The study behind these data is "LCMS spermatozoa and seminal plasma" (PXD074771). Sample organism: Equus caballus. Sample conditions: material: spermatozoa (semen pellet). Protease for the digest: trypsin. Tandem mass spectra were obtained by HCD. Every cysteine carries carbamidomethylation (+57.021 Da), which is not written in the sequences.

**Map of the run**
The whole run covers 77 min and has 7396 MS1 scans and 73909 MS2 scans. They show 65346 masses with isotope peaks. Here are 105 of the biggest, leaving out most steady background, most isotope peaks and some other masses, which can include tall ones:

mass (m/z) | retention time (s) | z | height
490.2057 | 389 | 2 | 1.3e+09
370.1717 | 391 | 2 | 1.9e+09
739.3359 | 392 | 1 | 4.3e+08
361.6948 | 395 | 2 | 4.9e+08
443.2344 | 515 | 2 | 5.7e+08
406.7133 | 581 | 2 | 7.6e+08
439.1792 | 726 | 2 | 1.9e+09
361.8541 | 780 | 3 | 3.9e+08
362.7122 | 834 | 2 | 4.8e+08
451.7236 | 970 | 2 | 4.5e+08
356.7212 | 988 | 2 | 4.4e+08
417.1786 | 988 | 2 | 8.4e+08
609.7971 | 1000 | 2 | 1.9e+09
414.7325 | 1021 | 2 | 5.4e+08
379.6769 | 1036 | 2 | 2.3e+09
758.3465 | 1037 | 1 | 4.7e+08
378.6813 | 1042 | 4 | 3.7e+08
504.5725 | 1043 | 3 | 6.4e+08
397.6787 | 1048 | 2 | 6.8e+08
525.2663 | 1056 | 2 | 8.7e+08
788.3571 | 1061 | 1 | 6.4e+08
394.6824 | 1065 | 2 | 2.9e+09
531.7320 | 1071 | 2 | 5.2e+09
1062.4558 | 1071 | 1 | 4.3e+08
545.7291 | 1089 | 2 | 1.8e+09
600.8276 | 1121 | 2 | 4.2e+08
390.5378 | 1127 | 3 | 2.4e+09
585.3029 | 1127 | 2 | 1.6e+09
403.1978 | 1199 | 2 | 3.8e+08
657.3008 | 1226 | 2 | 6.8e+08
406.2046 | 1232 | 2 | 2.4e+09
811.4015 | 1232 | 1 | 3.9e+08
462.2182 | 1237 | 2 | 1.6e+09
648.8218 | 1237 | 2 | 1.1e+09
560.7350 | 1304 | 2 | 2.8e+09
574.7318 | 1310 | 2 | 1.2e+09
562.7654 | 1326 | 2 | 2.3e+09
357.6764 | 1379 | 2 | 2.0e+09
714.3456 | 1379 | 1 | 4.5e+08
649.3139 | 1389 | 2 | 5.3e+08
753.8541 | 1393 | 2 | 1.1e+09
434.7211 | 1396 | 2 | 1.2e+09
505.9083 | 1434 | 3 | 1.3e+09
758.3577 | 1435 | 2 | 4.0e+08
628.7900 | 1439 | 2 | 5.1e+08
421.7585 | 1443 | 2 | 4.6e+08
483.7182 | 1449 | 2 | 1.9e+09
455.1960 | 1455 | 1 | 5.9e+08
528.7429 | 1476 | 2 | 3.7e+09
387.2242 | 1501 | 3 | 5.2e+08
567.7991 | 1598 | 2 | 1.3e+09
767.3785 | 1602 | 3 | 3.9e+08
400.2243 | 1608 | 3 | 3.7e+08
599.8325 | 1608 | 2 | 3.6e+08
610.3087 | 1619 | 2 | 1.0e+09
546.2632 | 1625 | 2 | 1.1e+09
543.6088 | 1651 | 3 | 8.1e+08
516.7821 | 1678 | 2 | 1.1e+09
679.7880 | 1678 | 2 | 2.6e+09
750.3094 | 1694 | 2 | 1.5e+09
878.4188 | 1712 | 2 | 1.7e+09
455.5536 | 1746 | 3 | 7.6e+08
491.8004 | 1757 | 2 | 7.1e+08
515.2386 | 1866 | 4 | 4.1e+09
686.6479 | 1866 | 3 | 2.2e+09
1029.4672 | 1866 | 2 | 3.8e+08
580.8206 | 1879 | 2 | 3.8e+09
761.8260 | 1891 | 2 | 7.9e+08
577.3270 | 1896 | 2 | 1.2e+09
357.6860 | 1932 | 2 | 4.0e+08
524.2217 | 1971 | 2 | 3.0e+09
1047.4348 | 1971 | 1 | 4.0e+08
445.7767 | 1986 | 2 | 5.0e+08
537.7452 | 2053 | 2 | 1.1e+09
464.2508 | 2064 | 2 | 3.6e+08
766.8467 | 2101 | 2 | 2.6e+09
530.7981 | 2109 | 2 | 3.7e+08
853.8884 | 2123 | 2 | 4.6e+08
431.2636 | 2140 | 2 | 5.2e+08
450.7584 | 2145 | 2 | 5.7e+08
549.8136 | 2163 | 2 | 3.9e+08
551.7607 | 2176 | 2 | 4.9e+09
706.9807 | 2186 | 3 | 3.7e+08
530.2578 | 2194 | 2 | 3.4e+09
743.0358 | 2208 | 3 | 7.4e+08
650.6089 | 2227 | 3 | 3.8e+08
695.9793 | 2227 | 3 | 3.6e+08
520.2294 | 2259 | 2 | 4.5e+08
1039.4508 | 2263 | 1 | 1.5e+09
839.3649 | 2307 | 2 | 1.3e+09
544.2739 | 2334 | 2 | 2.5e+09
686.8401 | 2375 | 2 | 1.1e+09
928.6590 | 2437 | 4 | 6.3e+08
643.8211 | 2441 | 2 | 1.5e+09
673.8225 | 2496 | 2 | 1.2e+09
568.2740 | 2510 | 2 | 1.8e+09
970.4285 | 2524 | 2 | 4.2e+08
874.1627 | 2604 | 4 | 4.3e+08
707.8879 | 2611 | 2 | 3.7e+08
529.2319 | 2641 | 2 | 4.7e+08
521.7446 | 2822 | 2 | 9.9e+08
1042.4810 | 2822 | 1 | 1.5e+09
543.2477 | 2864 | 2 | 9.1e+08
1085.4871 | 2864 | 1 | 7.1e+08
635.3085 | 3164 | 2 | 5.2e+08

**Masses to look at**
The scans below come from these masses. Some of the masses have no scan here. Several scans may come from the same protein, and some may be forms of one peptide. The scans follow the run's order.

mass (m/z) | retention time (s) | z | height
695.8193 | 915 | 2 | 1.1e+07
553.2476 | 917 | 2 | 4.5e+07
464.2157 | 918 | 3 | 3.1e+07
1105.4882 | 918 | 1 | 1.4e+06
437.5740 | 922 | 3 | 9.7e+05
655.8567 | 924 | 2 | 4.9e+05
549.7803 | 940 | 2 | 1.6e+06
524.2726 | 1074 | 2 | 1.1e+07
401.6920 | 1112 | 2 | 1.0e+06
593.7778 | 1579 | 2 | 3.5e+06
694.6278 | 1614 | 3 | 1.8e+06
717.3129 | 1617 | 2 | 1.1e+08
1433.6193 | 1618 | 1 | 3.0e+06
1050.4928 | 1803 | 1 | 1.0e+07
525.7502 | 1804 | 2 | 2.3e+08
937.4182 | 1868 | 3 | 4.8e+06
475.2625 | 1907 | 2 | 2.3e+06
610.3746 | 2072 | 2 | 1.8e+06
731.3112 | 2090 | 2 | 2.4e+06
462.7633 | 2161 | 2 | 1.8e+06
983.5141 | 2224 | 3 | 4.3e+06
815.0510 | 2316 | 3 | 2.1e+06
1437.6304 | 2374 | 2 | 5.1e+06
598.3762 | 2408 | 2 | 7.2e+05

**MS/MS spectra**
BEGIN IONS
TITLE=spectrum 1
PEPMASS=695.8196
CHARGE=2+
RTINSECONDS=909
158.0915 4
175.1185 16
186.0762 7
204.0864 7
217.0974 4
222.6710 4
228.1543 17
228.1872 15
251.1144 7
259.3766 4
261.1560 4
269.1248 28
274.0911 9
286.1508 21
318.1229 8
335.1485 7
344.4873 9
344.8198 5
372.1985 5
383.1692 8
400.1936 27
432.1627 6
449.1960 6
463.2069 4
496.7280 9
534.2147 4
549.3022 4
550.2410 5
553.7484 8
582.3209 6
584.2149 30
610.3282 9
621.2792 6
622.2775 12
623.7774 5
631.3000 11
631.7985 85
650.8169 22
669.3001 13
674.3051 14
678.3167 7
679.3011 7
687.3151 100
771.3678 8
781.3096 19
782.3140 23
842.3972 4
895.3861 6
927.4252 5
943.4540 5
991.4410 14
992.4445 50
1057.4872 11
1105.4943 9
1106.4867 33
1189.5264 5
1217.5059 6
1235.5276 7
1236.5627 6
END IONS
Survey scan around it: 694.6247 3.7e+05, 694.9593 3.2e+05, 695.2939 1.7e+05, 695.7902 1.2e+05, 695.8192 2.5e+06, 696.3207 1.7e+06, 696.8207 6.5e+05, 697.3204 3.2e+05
Putative IDs:
1. ERNPICATNCR 99%
Protein: Kazal-like domain-containing protein (A0A9L0R9V3)
Assigned peaks: {"precursor-NH3++": 687.3151, "b2-NH3": 269.1248, "b3": 400.1936, "b2": 286.1508, "y6": 781.3096, "y1": 175.1185, "y8": 991.4410, "y10++": 631.3000, "b5": 610.3282, "y9": 1105.4943, "y2-NH3": 318.1229, "b3-NH3": 383.1692, "y2": 335.1485, "y3-NH3": 432.1627, "y3": 449.1960, "y5": 621.2792, "a3": 372.1985, "y4": 550.2410, "b8-NH3++": 463.2069, "y1-NH3": 158.0915}

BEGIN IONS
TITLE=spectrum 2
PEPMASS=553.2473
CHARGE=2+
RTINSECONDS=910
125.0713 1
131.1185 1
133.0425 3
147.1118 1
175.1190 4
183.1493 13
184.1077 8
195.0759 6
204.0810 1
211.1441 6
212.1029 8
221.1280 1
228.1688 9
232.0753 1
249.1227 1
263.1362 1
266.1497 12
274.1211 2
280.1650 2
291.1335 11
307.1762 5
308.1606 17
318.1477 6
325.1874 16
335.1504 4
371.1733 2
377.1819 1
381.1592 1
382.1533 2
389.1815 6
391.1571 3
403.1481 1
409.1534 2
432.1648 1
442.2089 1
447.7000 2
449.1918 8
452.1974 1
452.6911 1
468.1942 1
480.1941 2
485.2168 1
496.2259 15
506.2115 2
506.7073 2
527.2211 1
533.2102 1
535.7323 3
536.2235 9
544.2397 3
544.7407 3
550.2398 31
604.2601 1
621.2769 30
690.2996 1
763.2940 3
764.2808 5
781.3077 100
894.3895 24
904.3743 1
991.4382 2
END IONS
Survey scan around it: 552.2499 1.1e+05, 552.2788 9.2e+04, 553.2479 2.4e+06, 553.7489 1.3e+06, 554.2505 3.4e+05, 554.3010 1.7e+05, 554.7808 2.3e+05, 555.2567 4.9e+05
Relative to scan 1, the neutral mass is about 285.14 Da lighter. Shared peaks include scan 1's y1, y2, y3, y4, y5, y6 and y8. Moved by the same mass: scan 1's b5 to 325.1874 (b3 here).
Putative IDs:
1. NPICATNCR 99%
Protein: Kazal-like domain-containing protein (A0A9L0R9V3)
Assigned peaks: {"y6": 781.3077, "y4": 550.2398, "y5": 621.2769, "y7": 894.3895, "b3-NH3": 308.1606, "b3": 325.1874, "y8++": 496.2259, "internal-PI-CO": 183.1493, "y3": 449.1918, "b2": 212.1029, "a2": 184.1077, "b2-NH3": 195.0759, "internal-PI": 211.1441, "b3-H2O": 307.1762, "y6-NH3": 764.2808, "y2": 335.1504, "y1": 175.1190, "y6-H2O": 763.2940, "y6++": 391.1571, "precursor-H2O++ isotope": 544.7407, "precursor-H2O++": 544.2397, "imm(C(cam))": 133.0425, "y7++": 447.7000, "y6-H2O++": 382.1533, "internal-IC": 274.1211, "internal-PIC": 371.1733, "y8": 991.4382, "y4-NH3": 533.2102, "b4-NH3": 468.1942, "internal-PICA": 442.2089, "y3-NH3": 432.1648, "b4": 485.2168, "internal-CA-CO": 204.0810, "internal-CA": 232.0753}

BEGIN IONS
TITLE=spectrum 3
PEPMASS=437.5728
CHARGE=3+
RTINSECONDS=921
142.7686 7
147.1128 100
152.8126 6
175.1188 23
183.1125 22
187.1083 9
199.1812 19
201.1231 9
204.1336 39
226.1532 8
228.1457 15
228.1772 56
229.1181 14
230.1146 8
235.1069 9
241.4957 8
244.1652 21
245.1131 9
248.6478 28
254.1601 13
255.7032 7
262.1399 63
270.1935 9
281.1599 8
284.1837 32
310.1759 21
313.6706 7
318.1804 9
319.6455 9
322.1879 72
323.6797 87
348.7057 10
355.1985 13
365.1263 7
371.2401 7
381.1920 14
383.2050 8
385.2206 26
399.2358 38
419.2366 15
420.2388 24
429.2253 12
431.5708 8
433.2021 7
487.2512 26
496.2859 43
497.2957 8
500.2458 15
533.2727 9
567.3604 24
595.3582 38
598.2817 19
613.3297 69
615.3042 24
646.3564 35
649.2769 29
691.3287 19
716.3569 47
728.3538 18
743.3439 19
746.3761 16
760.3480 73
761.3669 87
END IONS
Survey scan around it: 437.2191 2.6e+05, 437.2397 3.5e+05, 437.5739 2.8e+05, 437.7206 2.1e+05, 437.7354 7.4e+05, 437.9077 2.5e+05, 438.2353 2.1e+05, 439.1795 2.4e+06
Putative IDs:
1. LREPVTQDQPK 99%
Protein: Family with sequence similarity 78 member A (FAM78A, F6S2I9)
Assigned peaks: {"y1": 147.1128, "y6": 716.3569, "b4": 496.2859, "b5": 595.3582, "b3": 399.2358, "b4++": 248.6478, "y4": 487.2512, "y5": 615.3042, "a5": 567.3604, "y2": 244.1652, "y5-NH3": 598.2817, "y3-NH3": 355.1985, "b6++": 348.7057, "b2": 270.1935, "y2-H2O": 226.1532, "precursor-H2O+++": 431.5708, "internal-REP": 383.2050, "a3": 371.2401}

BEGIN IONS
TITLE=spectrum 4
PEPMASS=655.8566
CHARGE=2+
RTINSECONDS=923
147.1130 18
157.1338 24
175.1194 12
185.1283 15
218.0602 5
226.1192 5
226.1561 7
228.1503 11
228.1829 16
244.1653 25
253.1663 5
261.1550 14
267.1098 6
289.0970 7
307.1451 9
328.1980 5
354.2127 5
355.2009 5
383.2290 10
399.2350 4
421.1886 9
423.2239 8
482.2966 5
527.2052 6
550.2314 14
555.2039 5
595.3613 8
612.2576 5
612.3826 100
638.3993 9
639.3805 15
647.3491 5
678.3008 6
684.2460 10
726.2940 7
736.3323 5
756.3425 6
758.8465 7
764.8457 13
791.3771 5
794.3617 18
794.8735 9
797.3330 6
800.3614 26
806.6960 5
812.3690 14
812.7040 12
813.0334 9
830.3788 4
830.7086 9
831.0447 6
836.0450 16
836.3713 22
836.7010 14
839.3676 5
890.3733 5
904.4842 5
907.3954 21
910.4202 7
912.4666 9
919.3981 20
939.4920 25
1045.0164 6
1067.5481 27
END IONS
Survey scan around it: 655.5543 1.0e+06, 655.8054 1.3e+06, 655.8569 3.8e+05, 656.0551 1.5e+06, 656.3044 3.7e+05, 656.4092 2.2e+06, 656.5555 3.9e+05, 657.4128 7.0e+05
The same neutral mass as scan 3, in a different charge state and at about the same time. The peaks in common include scan 3's b3, b5, y1 and y2.
Putative IDs:
1. LREPVTQDQPK 99%
Protein: Family with sequence similarity 78 member A (FAM78A, F6S2I9)
Assigned peaks: {"b9": 1067.5481, "y2": 244.1653, "b8": 939.4920, "y1": 147.1130, "b5": 595.3613, "y2-H2O": 226.1561, "y3-NH3": 355.2009, "y3-H2O": 354.2127, "b2-NH3": 253.1663, "precursor-NH3++": 647.3491, "b3": 399.2350}

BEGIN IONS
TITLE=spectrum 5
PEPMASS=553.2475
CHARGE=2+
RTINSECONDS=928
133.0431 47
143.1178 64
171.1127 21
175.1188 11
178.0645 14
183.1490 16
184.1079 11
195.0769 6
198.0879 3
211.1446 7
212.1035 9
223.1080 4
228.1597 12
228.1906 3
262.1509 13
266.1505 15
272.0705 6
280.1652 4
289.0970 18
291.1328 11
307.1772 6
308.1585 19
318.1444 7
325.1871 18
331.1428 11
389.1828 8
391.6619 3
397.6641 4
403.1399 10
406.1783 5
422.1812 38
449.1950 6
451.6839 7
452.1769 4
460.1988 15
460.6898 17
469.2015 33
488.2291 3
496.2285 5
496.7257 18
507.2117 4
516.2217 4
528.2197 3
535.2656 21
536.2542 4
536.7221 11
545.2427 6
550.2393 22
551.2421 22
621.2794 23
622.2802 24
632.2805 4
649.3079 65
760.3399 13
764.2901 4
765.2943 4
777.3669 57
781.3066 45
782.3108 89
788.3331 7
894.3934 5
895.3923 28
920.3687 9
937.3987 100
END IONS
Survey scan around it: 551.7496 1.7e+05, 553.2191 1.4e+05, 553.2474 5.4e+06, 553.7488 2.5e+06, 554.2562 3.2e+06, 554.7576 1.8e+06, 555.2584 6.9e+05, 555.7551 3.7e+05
Same precursor as scan 2 and at about the same time. Recurring here: scan 2's b3, y1, y3, y4, y5, y6, y7 and y8++.
Putative IDs:
1. NPICATNCR 99%
Protein: Kazal-like domain-containing protein (A0A9L0R9V3)
Assigned peaks: {"imm(C(cam))": 133.0431, "y6": 781.3066, "y5": 621.2794, "y4": 550.2393, "b3-NH3": 308.1585, "b3": 325.1871, "a2": 184.1079, "y1": 175.1188, "b2": 212.1035, "b3-H2O": 307.1772, "y3": 449.1950, "b2-NH3": 195.0769, "y7": 894.3934, "y8++": 496.2285, "y6-NH3": 764.2901}

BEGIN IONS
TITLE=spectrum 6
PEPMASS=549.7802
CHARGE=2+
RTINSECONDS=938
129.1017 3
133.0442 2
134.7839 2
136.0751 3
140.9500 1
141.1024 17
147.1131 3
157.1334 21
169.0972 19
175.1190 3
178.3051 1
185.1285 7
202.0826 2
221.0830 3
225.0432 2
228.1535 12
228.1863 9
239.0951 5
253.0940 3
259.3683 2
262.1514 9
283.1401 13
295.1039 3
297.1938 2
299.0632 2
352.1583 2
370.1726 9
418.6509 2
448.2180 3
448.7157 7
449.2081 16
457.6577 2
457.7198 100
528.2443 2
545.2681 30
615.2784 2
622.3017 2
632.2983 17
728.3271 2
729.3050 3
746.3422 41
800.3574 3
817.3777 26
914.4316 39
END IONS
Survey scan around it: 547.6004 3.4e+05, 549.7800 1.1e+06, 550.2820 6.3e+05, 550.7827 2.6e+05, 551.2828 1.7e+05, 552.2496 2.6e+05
Putative IDs:
1. ALPANSPGESR 99%
Protein: Calcium-transporting ATPase (ATP2B4, A0A9L0R4P2)
Assigned peaks: {"y9++": 457.7198, "y7": 746.3422, "y9": 914.4316, "y5": 545.2681, "y8": 817.3777, "a2": 157.1334, "internal-PA": 169.0972, "y6": 632.2983, "internal-PA-CO": 141.1024, "y9-NH3++": 449.2081, "internal-PAN": 283.1401, "internal-PANS": 370.1726, "y2": 262.1514, "y9-H2O++": 448.7157, "b2": 185.1285, "y8-NH3": 800.3574, "y1": 175.1190, "y4": 448.2180, "internal-NS": 202.0826, "y5-NH3": 528.2443, "y6-NH3": 615.2784, "y7-H2O": 728.3271}

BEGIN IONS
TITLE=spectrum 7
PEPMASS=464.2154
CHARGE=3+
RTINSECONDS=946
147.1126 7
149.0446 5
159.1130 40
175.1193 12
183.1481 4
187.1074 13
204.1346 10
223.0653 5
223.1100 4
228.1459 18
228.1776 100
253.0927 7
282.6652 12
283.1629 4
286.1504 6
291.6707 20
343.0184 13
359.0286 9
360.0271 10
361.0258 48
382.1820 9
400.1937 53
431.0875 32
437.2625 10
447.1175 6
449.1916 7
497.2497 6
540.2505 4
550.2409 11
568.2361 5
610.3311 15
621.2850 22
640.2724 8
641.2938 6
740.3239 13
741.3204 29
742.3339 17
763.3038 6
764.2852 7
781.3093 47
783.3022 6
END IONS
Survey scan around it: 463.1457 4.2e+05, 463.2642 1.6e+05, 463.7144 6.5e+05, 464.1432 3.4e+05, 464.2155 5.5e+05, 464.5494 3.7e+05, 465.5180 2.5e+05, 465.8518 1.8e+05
The same neutral mass as scan 1, in a different charge state. Recurring here: that scan's b2, b3, b5, y1, y3, y4, y5 and y6.
Putative IDs:
1. ERNPICATNCR 99%
Protein: Kazal-like domain-containing protein (A0A9L0R9V3)
Assigned peaks: {"b3": 400.1937, "y6": 781.3093, "y5": 621.2850, "b5": 610.3311, "y1": 175.1193, "y4": 550.2409, "b3-H2O": 382.1820, "y6-NH3": 764.2852, "y3": 449.1916, "y6-H2O": 763.3038, "b2": 286.1504, "b4": 497.2497}

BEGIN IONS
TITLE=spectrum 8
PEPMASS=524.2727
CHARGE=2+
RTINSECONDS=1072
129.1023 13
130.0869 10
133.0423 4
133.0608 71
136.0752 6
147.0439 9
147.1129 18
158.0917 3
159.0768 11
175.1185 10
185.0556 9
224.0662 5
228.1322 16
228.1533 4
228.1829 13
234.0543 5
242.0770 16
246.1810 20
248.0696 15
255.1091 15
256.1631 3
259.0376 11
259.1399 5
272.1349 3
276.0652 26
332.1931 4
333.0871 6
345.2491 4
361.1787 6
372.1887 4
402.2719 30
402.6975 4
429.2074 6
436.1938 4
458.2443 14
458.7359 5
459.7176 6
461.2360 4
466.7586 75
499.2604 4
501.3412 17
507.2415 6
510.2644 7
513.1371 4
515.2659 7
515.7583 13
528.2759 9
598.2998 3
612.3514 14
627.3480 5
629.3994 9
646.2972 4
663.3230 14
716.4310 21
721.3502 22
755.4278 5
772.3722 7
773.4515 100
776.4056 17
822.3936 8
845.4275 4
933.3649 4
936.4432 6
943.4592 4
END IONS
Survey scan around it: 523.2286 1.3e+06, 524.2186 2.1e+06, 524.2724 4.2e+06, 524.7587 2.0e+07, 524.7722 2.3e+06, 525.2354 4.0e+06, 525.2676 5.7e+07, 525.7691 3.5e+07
Putative IDs:
1. DRLNLCTR 99%
Protein: Kazal-like domain-containing protein (A0A9L0R9V3)
Assigned peaks: {"y7++": 466.7586, "y6": 776.4056, "b2-NH3": 255.1091, "y7-NH3++": 458.2443, "y5": 663.3230, "precursor-NH3++": 515.7583, "y1": 175.1185, "b6": 772.3722, "precursor-H2O++": 515.2659, "y2-NH3": 259.1399, "y3": 436.1938, "imm(C(cam))": 133.0423, "b4": 499.2604, "y5-NH3": 646.2972, "y1-NH3": 158.0917, "b2": 272.1349}

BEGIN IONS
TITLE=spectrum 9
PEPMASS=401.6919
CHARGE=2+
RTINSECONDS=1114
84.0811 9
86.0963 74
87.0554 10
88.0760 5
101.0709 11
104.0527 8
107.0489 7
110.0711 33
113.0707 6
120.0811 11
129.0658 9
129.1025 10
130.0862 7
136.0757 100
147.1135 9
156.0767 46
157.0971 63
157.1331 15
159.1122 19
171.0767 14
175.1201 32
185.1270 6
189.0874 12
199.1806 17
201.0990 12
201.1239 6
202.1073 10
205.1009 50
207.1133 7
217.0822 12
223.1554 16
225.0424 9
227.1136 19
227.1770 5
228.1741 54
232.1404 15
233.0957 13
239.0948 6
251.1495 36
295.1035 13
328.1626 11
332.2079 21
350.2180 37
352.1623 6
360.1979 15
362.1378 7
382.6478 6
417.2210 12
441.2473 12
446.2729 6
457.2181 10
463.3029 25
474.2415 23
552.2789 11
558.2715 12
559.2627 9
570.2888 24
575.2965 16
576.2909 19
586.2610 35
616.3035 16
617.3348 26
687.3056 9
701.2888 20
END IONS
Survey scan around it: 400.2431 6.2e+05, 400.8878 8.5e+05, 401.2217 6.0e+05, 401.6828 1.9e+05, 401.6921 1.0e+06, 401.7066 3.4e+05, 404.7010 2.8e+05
Putative IDs:
1. TMELTAH 95%
Protein: Aquaporin-5 (AQP5, F6TXT9)
Assigned peaks: {"imm(L/I)": 86.0963, "a2": 205.1009, "y1": 156.0767, "imm(H)": 110.0711, "y5": 570.2888, "y2": 227.1136, "b2": 233.0957, "y4": 441.2473, "y5-H2O": 552.2789, "y3": 328.1626, "imm(M)": 104.0527, "b3": 362.1378}
Probably mixed in: HLVIYTNQGR, charge 3, m/z 400.89; its peaks: y1 175.1201, y2 232.1404, b2 251.1495, b3 350.2180, y3 360.1979, b4 463.3029, y4 474.2415

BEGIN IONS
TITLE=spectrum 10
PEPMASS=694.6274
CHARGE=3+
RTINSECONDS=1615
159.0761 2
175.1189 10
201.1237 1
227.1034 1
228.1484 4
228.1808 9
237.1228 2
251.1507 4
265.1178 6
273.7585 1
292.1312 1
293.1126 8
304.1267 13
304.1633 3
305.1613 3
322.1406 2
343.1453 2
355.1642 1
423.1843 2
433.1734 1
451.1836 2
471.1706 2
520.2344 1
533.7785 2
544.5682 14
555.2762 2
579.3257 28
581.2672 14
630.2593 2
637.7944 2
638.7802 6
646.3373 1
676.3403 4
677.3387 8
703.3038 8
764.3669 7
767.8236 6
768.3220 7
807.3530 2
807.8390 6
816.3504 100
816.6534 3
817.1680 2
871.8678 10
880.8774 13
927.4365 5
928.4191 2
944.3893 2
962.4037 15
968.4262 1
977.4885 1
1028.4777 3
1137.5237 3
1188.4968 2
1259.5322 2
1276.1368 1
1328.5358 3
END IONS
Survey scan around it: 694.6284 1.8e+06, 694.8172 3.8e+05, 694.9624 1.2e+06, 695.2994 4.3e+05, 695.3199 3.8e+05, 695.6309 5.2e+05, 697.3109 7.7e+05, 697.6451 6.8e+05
Putative IDs:
1. GTYEPEEDWEEQREER 99%
Protein: Aquaporin-5 (AQP5, F6TXT9)
Assigned peaks: {"y12++": 816.3504, "y14++": 962.4037, "y8++": 581.2672, "b3-H2O": 304.1267, "y13++": 880.8774, "y13-H2O++": 871.8678, "y1": 175.1189, "y10++": 703.3038, "internal-YE": 293.1126, "y11++ isotope": 768.3220, "y11++": 767.8236, "y9++": 638.7802, "internal-TY": 265.1178, "y12-NH3++": 807.8390, "y2": 304.1633, "b3": 322.1406, "b2": 159.0761, "b4": 451.1836, "y12-H2O++": 807.3530, "internal-PEED": 471.1706, "a4": 423.1843, "internal-TY-CO": 237.1228, "y9-NH3": 1259.5322, "b4-H2O": 433.1734, "internal-EP": 227.1034}

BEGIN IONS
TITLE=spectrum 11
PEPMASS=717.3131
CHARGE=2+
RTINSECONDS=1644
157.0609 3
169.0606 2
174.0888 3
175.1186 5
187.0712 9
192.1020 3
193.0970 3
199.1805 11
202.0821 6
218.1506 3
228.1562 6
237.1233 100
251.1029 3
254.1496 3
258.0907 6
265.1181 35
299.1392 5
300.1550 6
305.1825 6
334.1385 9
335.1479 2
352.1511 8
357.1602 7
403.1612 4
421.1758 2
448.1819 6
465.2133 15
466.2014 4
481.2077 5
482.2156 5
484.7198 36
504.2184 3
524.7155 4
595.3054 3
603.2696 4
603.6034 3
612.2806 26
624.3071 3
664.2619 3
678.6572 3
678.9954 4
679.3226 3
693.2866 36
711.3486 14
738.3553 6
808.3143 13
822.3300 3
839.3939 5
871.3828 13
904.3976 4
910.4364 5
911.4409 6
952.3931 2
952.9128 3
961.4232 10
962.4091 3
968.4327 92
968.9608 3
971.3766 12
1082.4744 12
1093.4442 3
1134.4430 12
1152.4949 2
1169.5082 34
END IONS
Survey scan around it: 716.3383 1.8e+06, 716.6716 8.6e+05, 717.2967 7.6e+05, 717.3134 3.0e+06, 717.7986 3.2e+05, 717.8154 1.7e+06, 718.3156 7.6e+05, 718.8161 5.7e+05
Putative IDs:
1. TYSNPCVFCSAK 99%
Protein: Kazal-like domain-containing protein (A0A9L0R9V3)
Assigned peaks: {"a2": 237.1233, "y8": 968.4327, "y8++": 484.7198, "b2": 265.1181, "y10": 1169.5082, "y5": 612.2806, "y4": 465.2133, "y6": 711.3486, "y7": 871.3828, "y9": 1082.4744, "b3-H2O": 334.1385, "b3": 352.1511, "internal-PCV": 357.1602, "b4-H2O": 448.1819, "y3": 305.1825, "internal-PC": 258.0907, "internal-SN": 202.0821, "internal-PCVFC": 664.2619, "y2": 218.1506, "internal-YS": 251.1029, "internal-SN-CO": 174.0888, "b8-NH3": 952.3931}
Probably mixed in: EGIYYDPDCSSK, charge 2, m/z 717.30; its peaks: b2 187.0712, b3 300.1550, y4 481.2077, y6 693.2866, y7 808.3143, y8 971.3766, y9 1134.4430

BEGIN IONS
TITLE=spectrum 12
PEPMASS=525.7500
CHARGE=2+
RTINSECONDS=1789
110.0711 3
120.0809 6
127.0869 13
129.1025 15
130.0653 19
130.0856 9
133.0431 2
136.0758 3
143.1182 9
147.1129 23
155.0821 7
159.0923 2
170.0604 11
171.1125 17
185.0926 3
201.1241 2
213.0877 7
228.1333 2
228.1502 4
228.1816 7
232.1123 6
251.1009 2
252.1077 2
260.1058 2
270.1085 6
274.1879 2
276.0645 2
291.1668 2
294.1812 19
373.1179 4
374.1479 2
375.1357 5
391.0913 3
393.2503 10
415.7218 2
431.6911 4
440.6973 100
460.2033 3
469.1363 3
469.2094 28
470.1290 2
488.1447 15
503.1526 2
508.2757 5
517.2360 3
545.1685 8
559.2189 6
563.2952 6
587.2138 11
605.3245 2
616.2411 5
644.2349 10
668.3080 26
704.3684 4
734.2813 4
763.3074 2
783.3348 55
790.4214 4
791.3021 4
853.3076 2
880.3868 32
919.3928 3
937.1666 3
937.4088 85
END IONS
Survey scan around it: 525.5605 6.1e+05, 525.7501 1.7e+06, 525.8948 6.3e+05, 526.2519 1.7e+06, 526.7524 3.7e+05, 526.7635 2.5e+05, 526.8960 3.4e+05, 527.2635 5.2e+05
Putative IDs:
1. IGPDCDVFK 99%
Protein: Kazal-like domain-containing protein (A0A9L0R9V3)
Assigned peaks: {"y7++": 440.6973, "y8": 937.4088, "y6": 783.3348, "y7": 880.3868, "y8++": 469.2094, "y5": 668.3080, "y1": 147.1129, "y2": 294.1812, "b2": 171.1125, "y1-H2O": 129.1025, "internal-PDCD": 488.1447, "internal-GP-CO": 127.0869, "internal-PDCDV": 587.2138, "y3": 393.2503, "y1-NH3": 130.0856, "a2": 143.1182, "internal-PD": 213.0877, "internal-GP": 155.0821, "internal-GPD": 270.1085, "imm(F)": 120.0809, "y4": 508.2757, "internal-CDV": 375.1357, "y7-H2O++": 431.6911, "internal-PDCDVF": 734.2813, "internal-PDC": 373.1179, "y8-H2O": 919.3928, "internal-PD-CO": 185.0926, "precursor-NH3++": 517.2360, "internal-DCD": 391.0913, "y8-H2O++": 460.2033, "imm(C(cam))": 133.0431, "internal-DC": 276.0645}

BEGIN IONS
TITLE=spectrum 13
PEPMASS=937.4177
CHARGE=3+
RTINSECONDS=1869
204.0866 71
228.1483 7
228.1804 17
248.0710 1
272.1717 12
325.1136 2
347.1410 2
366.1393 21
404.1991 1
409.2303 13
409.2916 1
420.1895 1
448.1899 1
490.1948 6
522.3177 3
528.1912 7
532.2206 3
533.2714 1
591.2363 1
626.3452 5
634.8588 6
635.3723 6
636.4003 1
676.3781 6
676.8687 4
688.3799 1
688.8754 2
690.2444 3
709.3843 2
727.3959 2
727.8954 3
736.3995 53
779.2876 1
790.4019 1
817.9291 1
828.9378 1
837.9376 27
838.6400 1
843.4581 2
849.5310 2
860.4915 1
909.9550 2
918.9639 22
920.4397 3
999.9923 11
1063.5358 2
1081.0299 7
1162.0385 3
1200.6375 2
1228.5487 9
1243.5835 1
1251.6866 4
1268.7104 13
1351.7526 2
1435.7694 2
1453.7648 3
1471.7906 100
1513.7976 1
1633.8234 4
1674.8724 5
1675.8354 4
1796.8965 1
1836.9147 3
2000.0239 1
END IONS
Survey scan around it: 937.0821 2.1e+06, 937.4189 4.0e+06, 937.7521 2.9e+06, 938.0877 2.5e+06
Putative IDs: none found

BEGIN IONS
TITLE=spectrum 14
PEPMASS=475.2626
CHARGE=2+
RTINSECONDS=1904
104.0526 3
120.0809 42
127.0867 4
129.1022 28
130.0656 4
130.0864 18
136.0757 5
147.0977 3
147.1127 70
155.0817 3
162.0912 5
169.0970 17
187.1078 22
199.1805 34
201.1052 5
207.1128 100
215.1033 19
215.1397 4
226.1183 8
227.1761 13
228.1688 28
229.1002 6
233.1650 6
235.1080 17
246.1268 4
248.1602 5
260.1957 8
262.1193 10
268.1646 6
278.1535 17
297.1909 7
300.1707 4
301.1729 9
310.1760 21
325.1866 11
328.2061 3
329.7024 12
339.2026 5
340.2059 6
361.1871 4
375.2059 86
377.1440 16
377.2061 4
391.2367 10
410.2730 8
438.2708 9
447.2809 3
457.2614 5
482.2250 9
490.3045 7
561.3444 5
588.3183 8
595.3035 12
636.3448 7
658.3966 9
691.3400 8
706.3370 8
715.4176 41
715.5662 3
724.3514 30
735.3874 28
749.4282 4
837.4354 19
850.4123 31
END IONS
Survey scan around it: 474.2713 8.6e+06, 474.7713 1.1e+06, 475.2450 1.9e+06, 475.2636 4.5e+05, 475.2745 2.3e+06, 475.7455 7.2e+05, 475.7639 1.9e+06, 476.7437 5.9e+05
Putative IDs:
1. SFGPAVIMK 99%
Protein: Aquaporin-5 (AQP5, F6TXT9)
Assigned peaks: {"a2": 207.1128, "y1": 147.1127, "imm(F)": 120.0809, "y7": 715.4176, "y1-H2O": 129.1022, "y1-NH3": 130.0864, "b2": 235.1080, "y2": 278.1535, "y6++": 329.7024, "internal-GPAV": 325.1866, "y3": 391.2367, "y6": 658.3966, "internal-GPA": 226.1183, "y4": 490.3045, "internal-PAV": 268.1646, "y5": 561.3444, "imm(M)": 104.0526}
Probably mixed in: VDFNVPMK, charge 2, m/z 475.24; its peaks: b2 215.1033, y3 375.2059, y5 588.3183, y6 735.3874, y7 850.4123

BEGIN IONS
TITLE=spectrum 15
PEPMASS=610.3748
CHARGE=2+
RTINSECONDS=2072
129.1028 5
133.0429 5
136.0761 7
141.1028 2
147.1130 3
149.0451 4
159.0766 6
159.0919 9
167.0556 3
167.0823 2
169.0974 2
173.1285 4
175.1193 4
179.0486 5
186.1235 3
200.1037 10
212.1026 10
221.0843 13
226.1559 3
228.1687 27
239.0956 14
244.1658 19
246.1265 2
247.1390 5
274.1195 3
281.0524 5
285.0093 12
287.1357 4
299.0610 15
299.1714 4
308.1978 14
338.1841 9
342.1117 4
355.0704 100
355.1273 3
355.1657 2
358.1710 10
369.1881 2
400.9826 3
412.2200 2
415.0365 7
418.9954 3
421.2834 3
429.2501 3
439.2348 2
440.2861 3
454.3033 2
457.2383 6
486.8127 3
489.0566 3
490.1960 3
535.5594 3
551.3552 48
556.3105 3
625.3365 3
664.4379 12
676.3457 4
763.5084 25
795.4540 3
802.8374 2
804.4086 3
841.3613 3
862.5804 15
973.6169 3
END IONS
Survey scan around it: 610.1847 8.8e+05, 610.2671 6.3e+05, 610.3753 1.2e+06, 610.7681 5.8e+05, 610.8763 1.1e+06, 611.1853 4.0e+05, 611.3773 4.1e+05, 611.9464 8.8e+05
Putative IDs:
1. ASAQVVLPPIPK 99%
Protein: Family with sequence similarity 78 member A (FAM78A, F6S2I9)
Assigned peaks: {"y5": 551.3552, "y7": 763.5084, "y2": 244.1658, "y8": 862.5804, "internal-LPP": 308.1978, "y6": 664.4379, "b4": 358.1710, "b3-H2O": 212.1026, "b2": 159.0766, "b5": 457.2383, "y1-H2O": 129.1028, "internal-AQV": 299.1714, "internal-SAQ": 287.1357, "internal-QVVL": 440.2861, "b6": 556.3105, "y9-NH3": 973.6169, "y1": 147.1130, "internal-LPPI": 421.2834, "y2-H2O": 226.1559, "b5-H2O": 439.2348, "y4": 454.3033}

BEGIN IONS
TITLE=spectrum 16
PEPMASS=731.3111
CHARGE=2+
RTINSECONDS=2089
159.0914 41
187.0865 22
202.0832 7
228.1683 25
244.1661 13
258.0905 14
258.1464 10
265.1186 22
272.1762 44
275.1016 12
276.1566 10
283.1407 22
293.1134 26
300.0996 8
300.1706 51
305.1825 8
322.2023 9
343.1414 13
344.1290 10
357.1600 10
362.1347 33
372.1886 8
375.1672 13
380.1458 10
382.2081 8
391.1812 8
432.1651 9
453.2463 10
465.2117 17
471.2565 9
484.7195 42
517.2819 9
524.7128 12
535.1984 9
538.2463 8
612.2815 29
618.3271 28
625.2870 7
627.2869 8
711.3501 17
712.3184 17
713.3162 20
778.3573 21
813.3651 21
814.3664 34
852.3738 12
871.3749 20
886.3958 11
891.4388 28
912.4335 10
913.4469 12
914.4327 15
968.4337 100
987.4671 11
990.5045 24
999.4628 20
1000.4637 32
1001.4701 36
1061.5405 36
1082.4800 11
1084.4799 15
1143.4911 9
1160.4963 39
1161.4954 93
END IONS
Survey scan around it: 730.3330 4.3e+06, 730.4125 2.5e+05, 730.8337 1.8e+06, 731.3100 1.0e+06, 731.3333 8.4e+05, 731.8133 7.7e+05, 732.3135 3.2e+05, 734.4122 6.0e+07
Relative to scan 11, this peptide measures about 28.00 Da heavier. Recurring here: scan 11's y3, y4, y5, y6, y7, y8, y8++ and y9. Moved by the same mass: that scan's b2 to 293.1134, b3 to 380.1458.
Putative IDs:
1. (fo)-TYSNPCVFCSAK 85%
Protein: Kazal-like domain-containing protein (A0A9L0R9V3)
Assigned peaks: {"y8": 968.4337, "y8++": 484.7195, "b3-H2O": 362.1347, "y5": 612.2815, "b2": 293.1134, "a2": 265.1186, "y7": 871.3749, "y4": 465.2117, "y6": 711.3501, "b2-H2O": 275.1016, "y9": 1082.4800, "internal-PCV": 357.1600, "b3": 380.1458, "y3": 305.1825}

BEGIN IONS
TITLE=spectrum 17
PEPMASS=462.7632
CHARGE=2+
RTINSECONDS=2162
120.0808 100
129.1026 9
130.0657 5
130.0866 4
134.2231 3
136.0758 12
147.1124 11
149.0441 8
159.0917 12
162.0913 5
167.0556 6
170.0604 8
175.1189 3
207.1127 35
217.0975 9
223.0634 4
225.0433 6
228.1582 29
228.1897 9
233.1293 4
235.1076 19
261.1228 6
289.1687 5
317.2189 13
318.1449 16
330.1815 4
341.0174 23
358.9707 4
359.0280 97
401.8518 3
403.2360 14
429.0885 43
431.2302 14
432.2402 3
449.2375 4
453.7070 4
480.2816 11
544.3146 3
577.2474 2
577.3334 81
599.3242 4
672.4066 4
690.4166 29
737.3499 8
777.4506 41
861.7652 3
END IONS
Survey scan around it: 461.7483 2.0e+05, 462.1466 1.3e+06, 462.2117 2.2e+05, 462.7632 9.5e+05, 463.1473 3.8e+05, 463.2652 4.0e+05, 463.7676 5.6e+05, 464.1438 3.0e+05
Putative IDs:
1. FSLPYGIK 99%
Protein: Type 2 lactosamine alpha-2,3-sialyltransferase (ST3GAL6, A0A3Q2I9S2)
Assigned peaks: {"imm(F)": 120.0808, "y5": 577.3334, "y7": 777.4506, "a2": 207.1127, "y6": 690.4166, "b2": 235.1076, "internal-PYG": 318.1449, "internal-LPYG": 431.2302, "y3": 317.2189, "imm(Y)": 136.0758, "y1": 147.1124, "y4": 480.2816, "y1-H2O": 129.1026, "b2-H2O": 217.0975, "internal-PY": 261.1228, "y5++": 289.1687, "internal-PY-CO": 233.1293, "b3-H2O": 330.1815, "y1-NH3": 130.0866}

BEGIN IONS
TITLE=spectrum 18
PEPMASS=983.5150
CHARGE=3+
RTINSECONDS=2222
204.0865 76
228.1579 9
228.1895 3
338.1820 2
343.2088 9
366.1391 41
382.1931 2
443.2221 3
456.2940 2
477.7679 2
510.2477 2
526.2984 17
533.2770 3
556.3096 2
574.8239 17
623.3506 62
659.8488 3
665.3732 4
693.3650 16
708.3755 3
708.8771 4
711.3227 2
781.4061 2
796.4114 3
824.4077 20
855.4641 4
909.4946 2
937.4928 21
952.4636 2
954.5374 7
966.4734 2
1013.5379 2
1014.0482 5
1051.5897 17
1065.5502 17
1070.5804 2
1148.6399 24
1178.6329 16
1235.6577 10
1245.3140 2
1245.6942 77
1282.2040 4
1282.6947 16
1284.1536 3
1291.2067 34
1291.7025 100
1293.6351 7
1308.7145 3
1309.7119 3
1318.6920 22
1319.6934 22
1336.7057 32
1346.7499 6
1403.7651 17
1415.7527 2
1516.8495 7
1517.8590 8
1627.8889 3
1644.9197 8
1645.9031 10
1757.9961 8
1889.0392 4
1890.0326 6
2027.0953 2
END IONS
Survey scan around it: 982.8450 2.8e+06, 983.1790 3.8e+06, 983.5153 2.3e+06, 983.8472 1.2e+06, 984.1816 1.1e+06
Putative IDs:
1. N(deam)LASITRIVEVDVDADSLNSNDVFVLK picked at isotope +1 30%
Protein: Scinderin (SCIN, A0A3Q2KS36), if the peptide is right
Assigned peaks: {"y10": 1148.6399, "y10++": 574.8239, "y11": 1235.6577}

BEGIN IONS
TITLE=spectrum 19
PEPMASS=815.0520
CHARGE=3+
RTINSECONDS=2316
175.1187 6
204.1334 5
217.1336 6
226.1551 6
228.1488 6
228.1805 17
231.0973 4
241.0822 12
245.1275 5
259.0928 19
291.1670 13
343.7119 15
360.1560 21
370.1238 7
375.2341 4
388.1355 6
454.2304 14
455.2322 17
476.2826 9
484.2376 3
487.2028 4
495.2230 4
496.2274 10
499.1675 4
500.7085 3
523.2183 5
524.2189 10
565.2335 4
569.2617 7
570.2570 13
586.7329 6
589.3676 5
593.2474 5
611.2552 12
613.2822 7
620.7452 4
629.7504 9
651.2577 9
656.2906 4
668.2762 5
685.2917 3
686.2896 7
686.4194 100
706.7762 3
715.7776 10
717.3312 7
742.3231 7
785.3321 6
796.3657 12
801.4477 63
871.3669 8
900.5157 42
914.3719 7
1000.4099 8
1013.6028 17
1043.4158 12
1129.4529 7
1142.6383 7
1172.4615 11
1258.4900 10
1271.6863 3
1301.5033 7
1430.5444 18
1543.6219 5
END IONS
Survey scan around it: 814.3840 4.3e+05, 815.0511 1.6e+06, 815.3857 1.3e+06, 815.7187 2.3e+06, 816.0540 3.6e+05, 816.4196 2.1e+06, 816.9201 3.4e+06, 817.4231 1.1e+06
Putative IDs:
1. GDPKEEEEEEEELVDPLTTVR 99%
Protein: Ubiquinol-cytochrome c reductase hinge protein (UQCRH, A0A9L0T1L1)
Assigned peaks: {"y6": 686.4194, "y7": 801.4477, "y8": 900.5157, "internal-EE": 259.0928, "b12": 1430.5444, "y9": 1013.6028, "y6++": 343.7119, "internal-EE-H2O": 241.0822, "b9": 1043.4158, "b10": 1172.4615, "b12++": 715.7776, "b11++": 651.2577, "y4": 476.2826, "b8": 914.3719, "b11": 1301.5033, "internal-PKEEE": 613.2822, "y10": 1142.6383, "internal-EEE-H2O": 370.1238, "internal-PKEEEE": 742.3231, "b10++": 586.7329, "internal-PK": 226.1551, "b7": 785.3321, "y1": 175.1187, "internal-EEE": 388.1355, "y5": 589.3676, "b13": 1543.6219, "y3": 375.2341, "internal-EE-CO": 231.0973, "b6": 656.2906, "internal-PKEE": 484.2376, "b12-H2O++": 706.7762, "y11": 1271.6863}

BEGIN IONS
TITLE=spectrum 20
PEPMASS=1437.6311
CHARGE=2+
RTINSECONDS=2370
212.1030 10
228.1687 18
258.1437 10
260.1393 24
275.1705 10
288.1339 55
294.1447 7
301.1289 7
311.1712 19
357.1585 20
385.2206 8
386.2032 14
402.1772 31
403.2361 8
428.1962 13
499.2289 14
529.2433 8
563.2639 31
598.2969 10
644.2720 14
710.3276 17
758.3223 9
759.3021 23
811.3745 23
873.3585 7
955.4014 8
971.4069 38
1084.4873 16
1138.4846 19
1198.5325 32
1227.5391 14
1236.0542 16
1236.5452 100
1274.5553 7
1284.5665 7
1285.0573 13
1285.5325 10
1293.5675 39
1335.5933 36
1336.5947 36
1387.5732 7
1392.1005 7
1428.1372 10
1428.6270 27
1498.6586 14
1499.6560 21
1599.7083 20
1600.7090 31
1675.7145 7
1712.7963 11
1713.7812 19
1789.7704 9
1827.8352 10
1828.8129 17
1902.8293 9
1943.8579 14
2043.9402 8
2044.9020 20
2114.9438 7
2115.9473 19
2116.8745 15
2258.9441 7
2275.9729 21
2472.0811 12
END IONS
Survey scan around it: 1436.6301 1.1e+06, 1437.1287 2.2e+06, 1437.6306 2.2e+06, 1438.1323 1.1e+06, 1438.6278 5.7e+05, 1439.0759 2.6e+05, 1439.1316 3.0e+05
Putative IDs: not identified

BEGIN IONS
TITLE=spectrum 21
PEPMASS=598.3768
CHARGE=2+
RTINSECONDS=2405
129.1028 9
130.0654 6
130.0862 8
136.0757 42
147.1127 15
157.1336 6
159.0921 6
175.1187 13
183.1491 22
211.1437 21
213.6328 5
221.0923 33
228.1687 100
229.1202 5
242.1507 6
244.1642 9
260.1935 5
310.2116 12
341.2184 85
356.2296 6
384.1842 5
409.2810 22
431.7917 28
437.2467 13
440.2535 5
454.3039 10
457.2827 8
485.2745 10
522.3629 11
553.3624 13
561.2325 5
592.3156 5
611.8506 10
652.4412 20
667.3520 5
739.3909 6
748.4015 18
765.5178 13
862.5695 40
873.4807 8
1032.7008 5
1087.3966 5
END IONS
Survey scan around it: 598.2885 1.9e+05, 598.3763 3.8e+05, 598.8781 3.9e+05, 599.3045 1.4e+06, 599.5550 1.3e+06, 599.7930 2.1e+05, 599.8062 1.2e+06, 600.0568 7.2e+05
Putative IDs:
1. YGLPLVVIPPK 99%
Protein: Family with sequence similarity 78 member A (FAM78A, F6S2I9)
Assigned peaks: {"y3": 341.2184, "imm(Y)": 136.0757, "y8": 862.5695, "b2": 221.0923, "y8++": 431.7917, "internal-LP-CO": 183.1491, "internal-PLVV": 409.2810, "internal-LP": 211.1437, "y6": 652.4412, "y1": 147.1127, "y5": 553.3624, "y7": 765.5178, "internal-PLV": 310.2116, "internal-PLVVI": 522.3629, "y4": 454.3039, "y1-H2O": 129.1028, "y2": 244.1642, "y1-NH3": 130.0862, "y10": 1032.7008}

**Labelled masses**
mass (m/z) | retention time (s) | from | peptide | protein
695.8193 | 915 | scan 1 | ERNPICATNCR | Kazal-like domain-containing protein (A0A9L0R9V3)
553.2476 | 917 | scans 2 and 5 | NPICATNCR | Kazal-like domain-containing protein (A0A9L0R9V3)
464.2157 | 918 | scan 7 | ERNPICATNCR | Kazal-like domain-containing protein (A0A9L0R9V3)
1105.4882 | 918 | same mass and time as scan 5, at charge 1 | NPICATNCR | Kazal-like domain-containing protein (A0A9L0R9V3)
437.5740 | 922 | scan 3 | LREPVTQDQPK | FAM78A
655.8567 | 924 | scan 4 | LREPVTQDQPK | FAM78A
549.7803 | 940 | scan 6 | ALPANSPGESR | ATP2B4
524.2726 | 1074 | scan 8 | DRLNLCTR | Kazal-like domain-containing protein (A0A9L0R9V3)
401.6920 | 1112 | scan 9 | TMELTAH | AQP5
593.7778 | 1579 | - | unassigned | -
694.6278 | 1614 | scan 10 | GTYEPEEDWEEQREER | AQP5
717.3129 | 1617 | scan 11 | TYSNPCVFCSAK | Kazal-like domain-containing protein (A0A9L0R9V3)
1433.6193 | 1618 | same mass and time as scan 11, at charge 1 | TYSNPCVFCSAK | Kazal-like domain-containing protein (A0A9L0R9V3)
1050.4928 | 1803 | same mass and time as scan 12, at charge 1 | IGPDCDVFK | Kazal-like domain-containing protein (A0A9L0R9V3)
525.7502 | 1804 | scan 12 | IGPDCDVFK | Kazal-like domain-containing protein (A0A9L0R9V3)
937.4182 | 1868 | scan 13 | unassigned | -
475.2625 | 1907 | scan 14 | SFGPAVIMK | AQP5
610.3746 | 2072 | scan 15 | ASAQVVLPPIPK | FAM78A
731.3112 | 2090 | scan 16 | (fo)-TYSNPCVFCSAK | Kazal-like domain-containing protein (A0A9L0R9V3)
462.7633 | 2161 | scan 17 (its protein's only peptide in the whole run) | FSLPYGIK | ST3GAL6 (rests on one peptide)
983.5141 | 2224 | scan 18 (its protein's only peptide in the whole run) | N(deam)LASITRIVEVDVDADSLNSNDVFVLK picked at isotope +1 (only a guess) | SCIN, if the peptide is right (rests on one peptide)
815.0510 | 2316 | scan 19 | GDPKEEEEEEEELVDPLTTVR | UQCRH
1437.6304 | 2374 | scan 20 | unassigned | -
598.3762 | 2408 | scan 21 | YGLPLVVIPPK | FAM78A

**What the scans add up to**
- Scans 1, 2, 5, 7, 8, 11, 12 and 16: 5 peptides of Kazal-like domain-containing protein (A0A9L0R9V3). These scans cover residues 35-74 of its 89 residues.
- Scans 3, 4, 15 and 21: 3 peptides of Family with sequence similarity 78 member A (FAM78A, F6S2I9). These scans cover residues 71-82, 231-241 and 271-281 of its 283 residues.
- Scans 9, 10 and 14: 3 peptides of Aquaporin-5 (AQP5, F6TXT9). These scans cover residues 324-332, 376-391 and 394-400 of its 400 residues.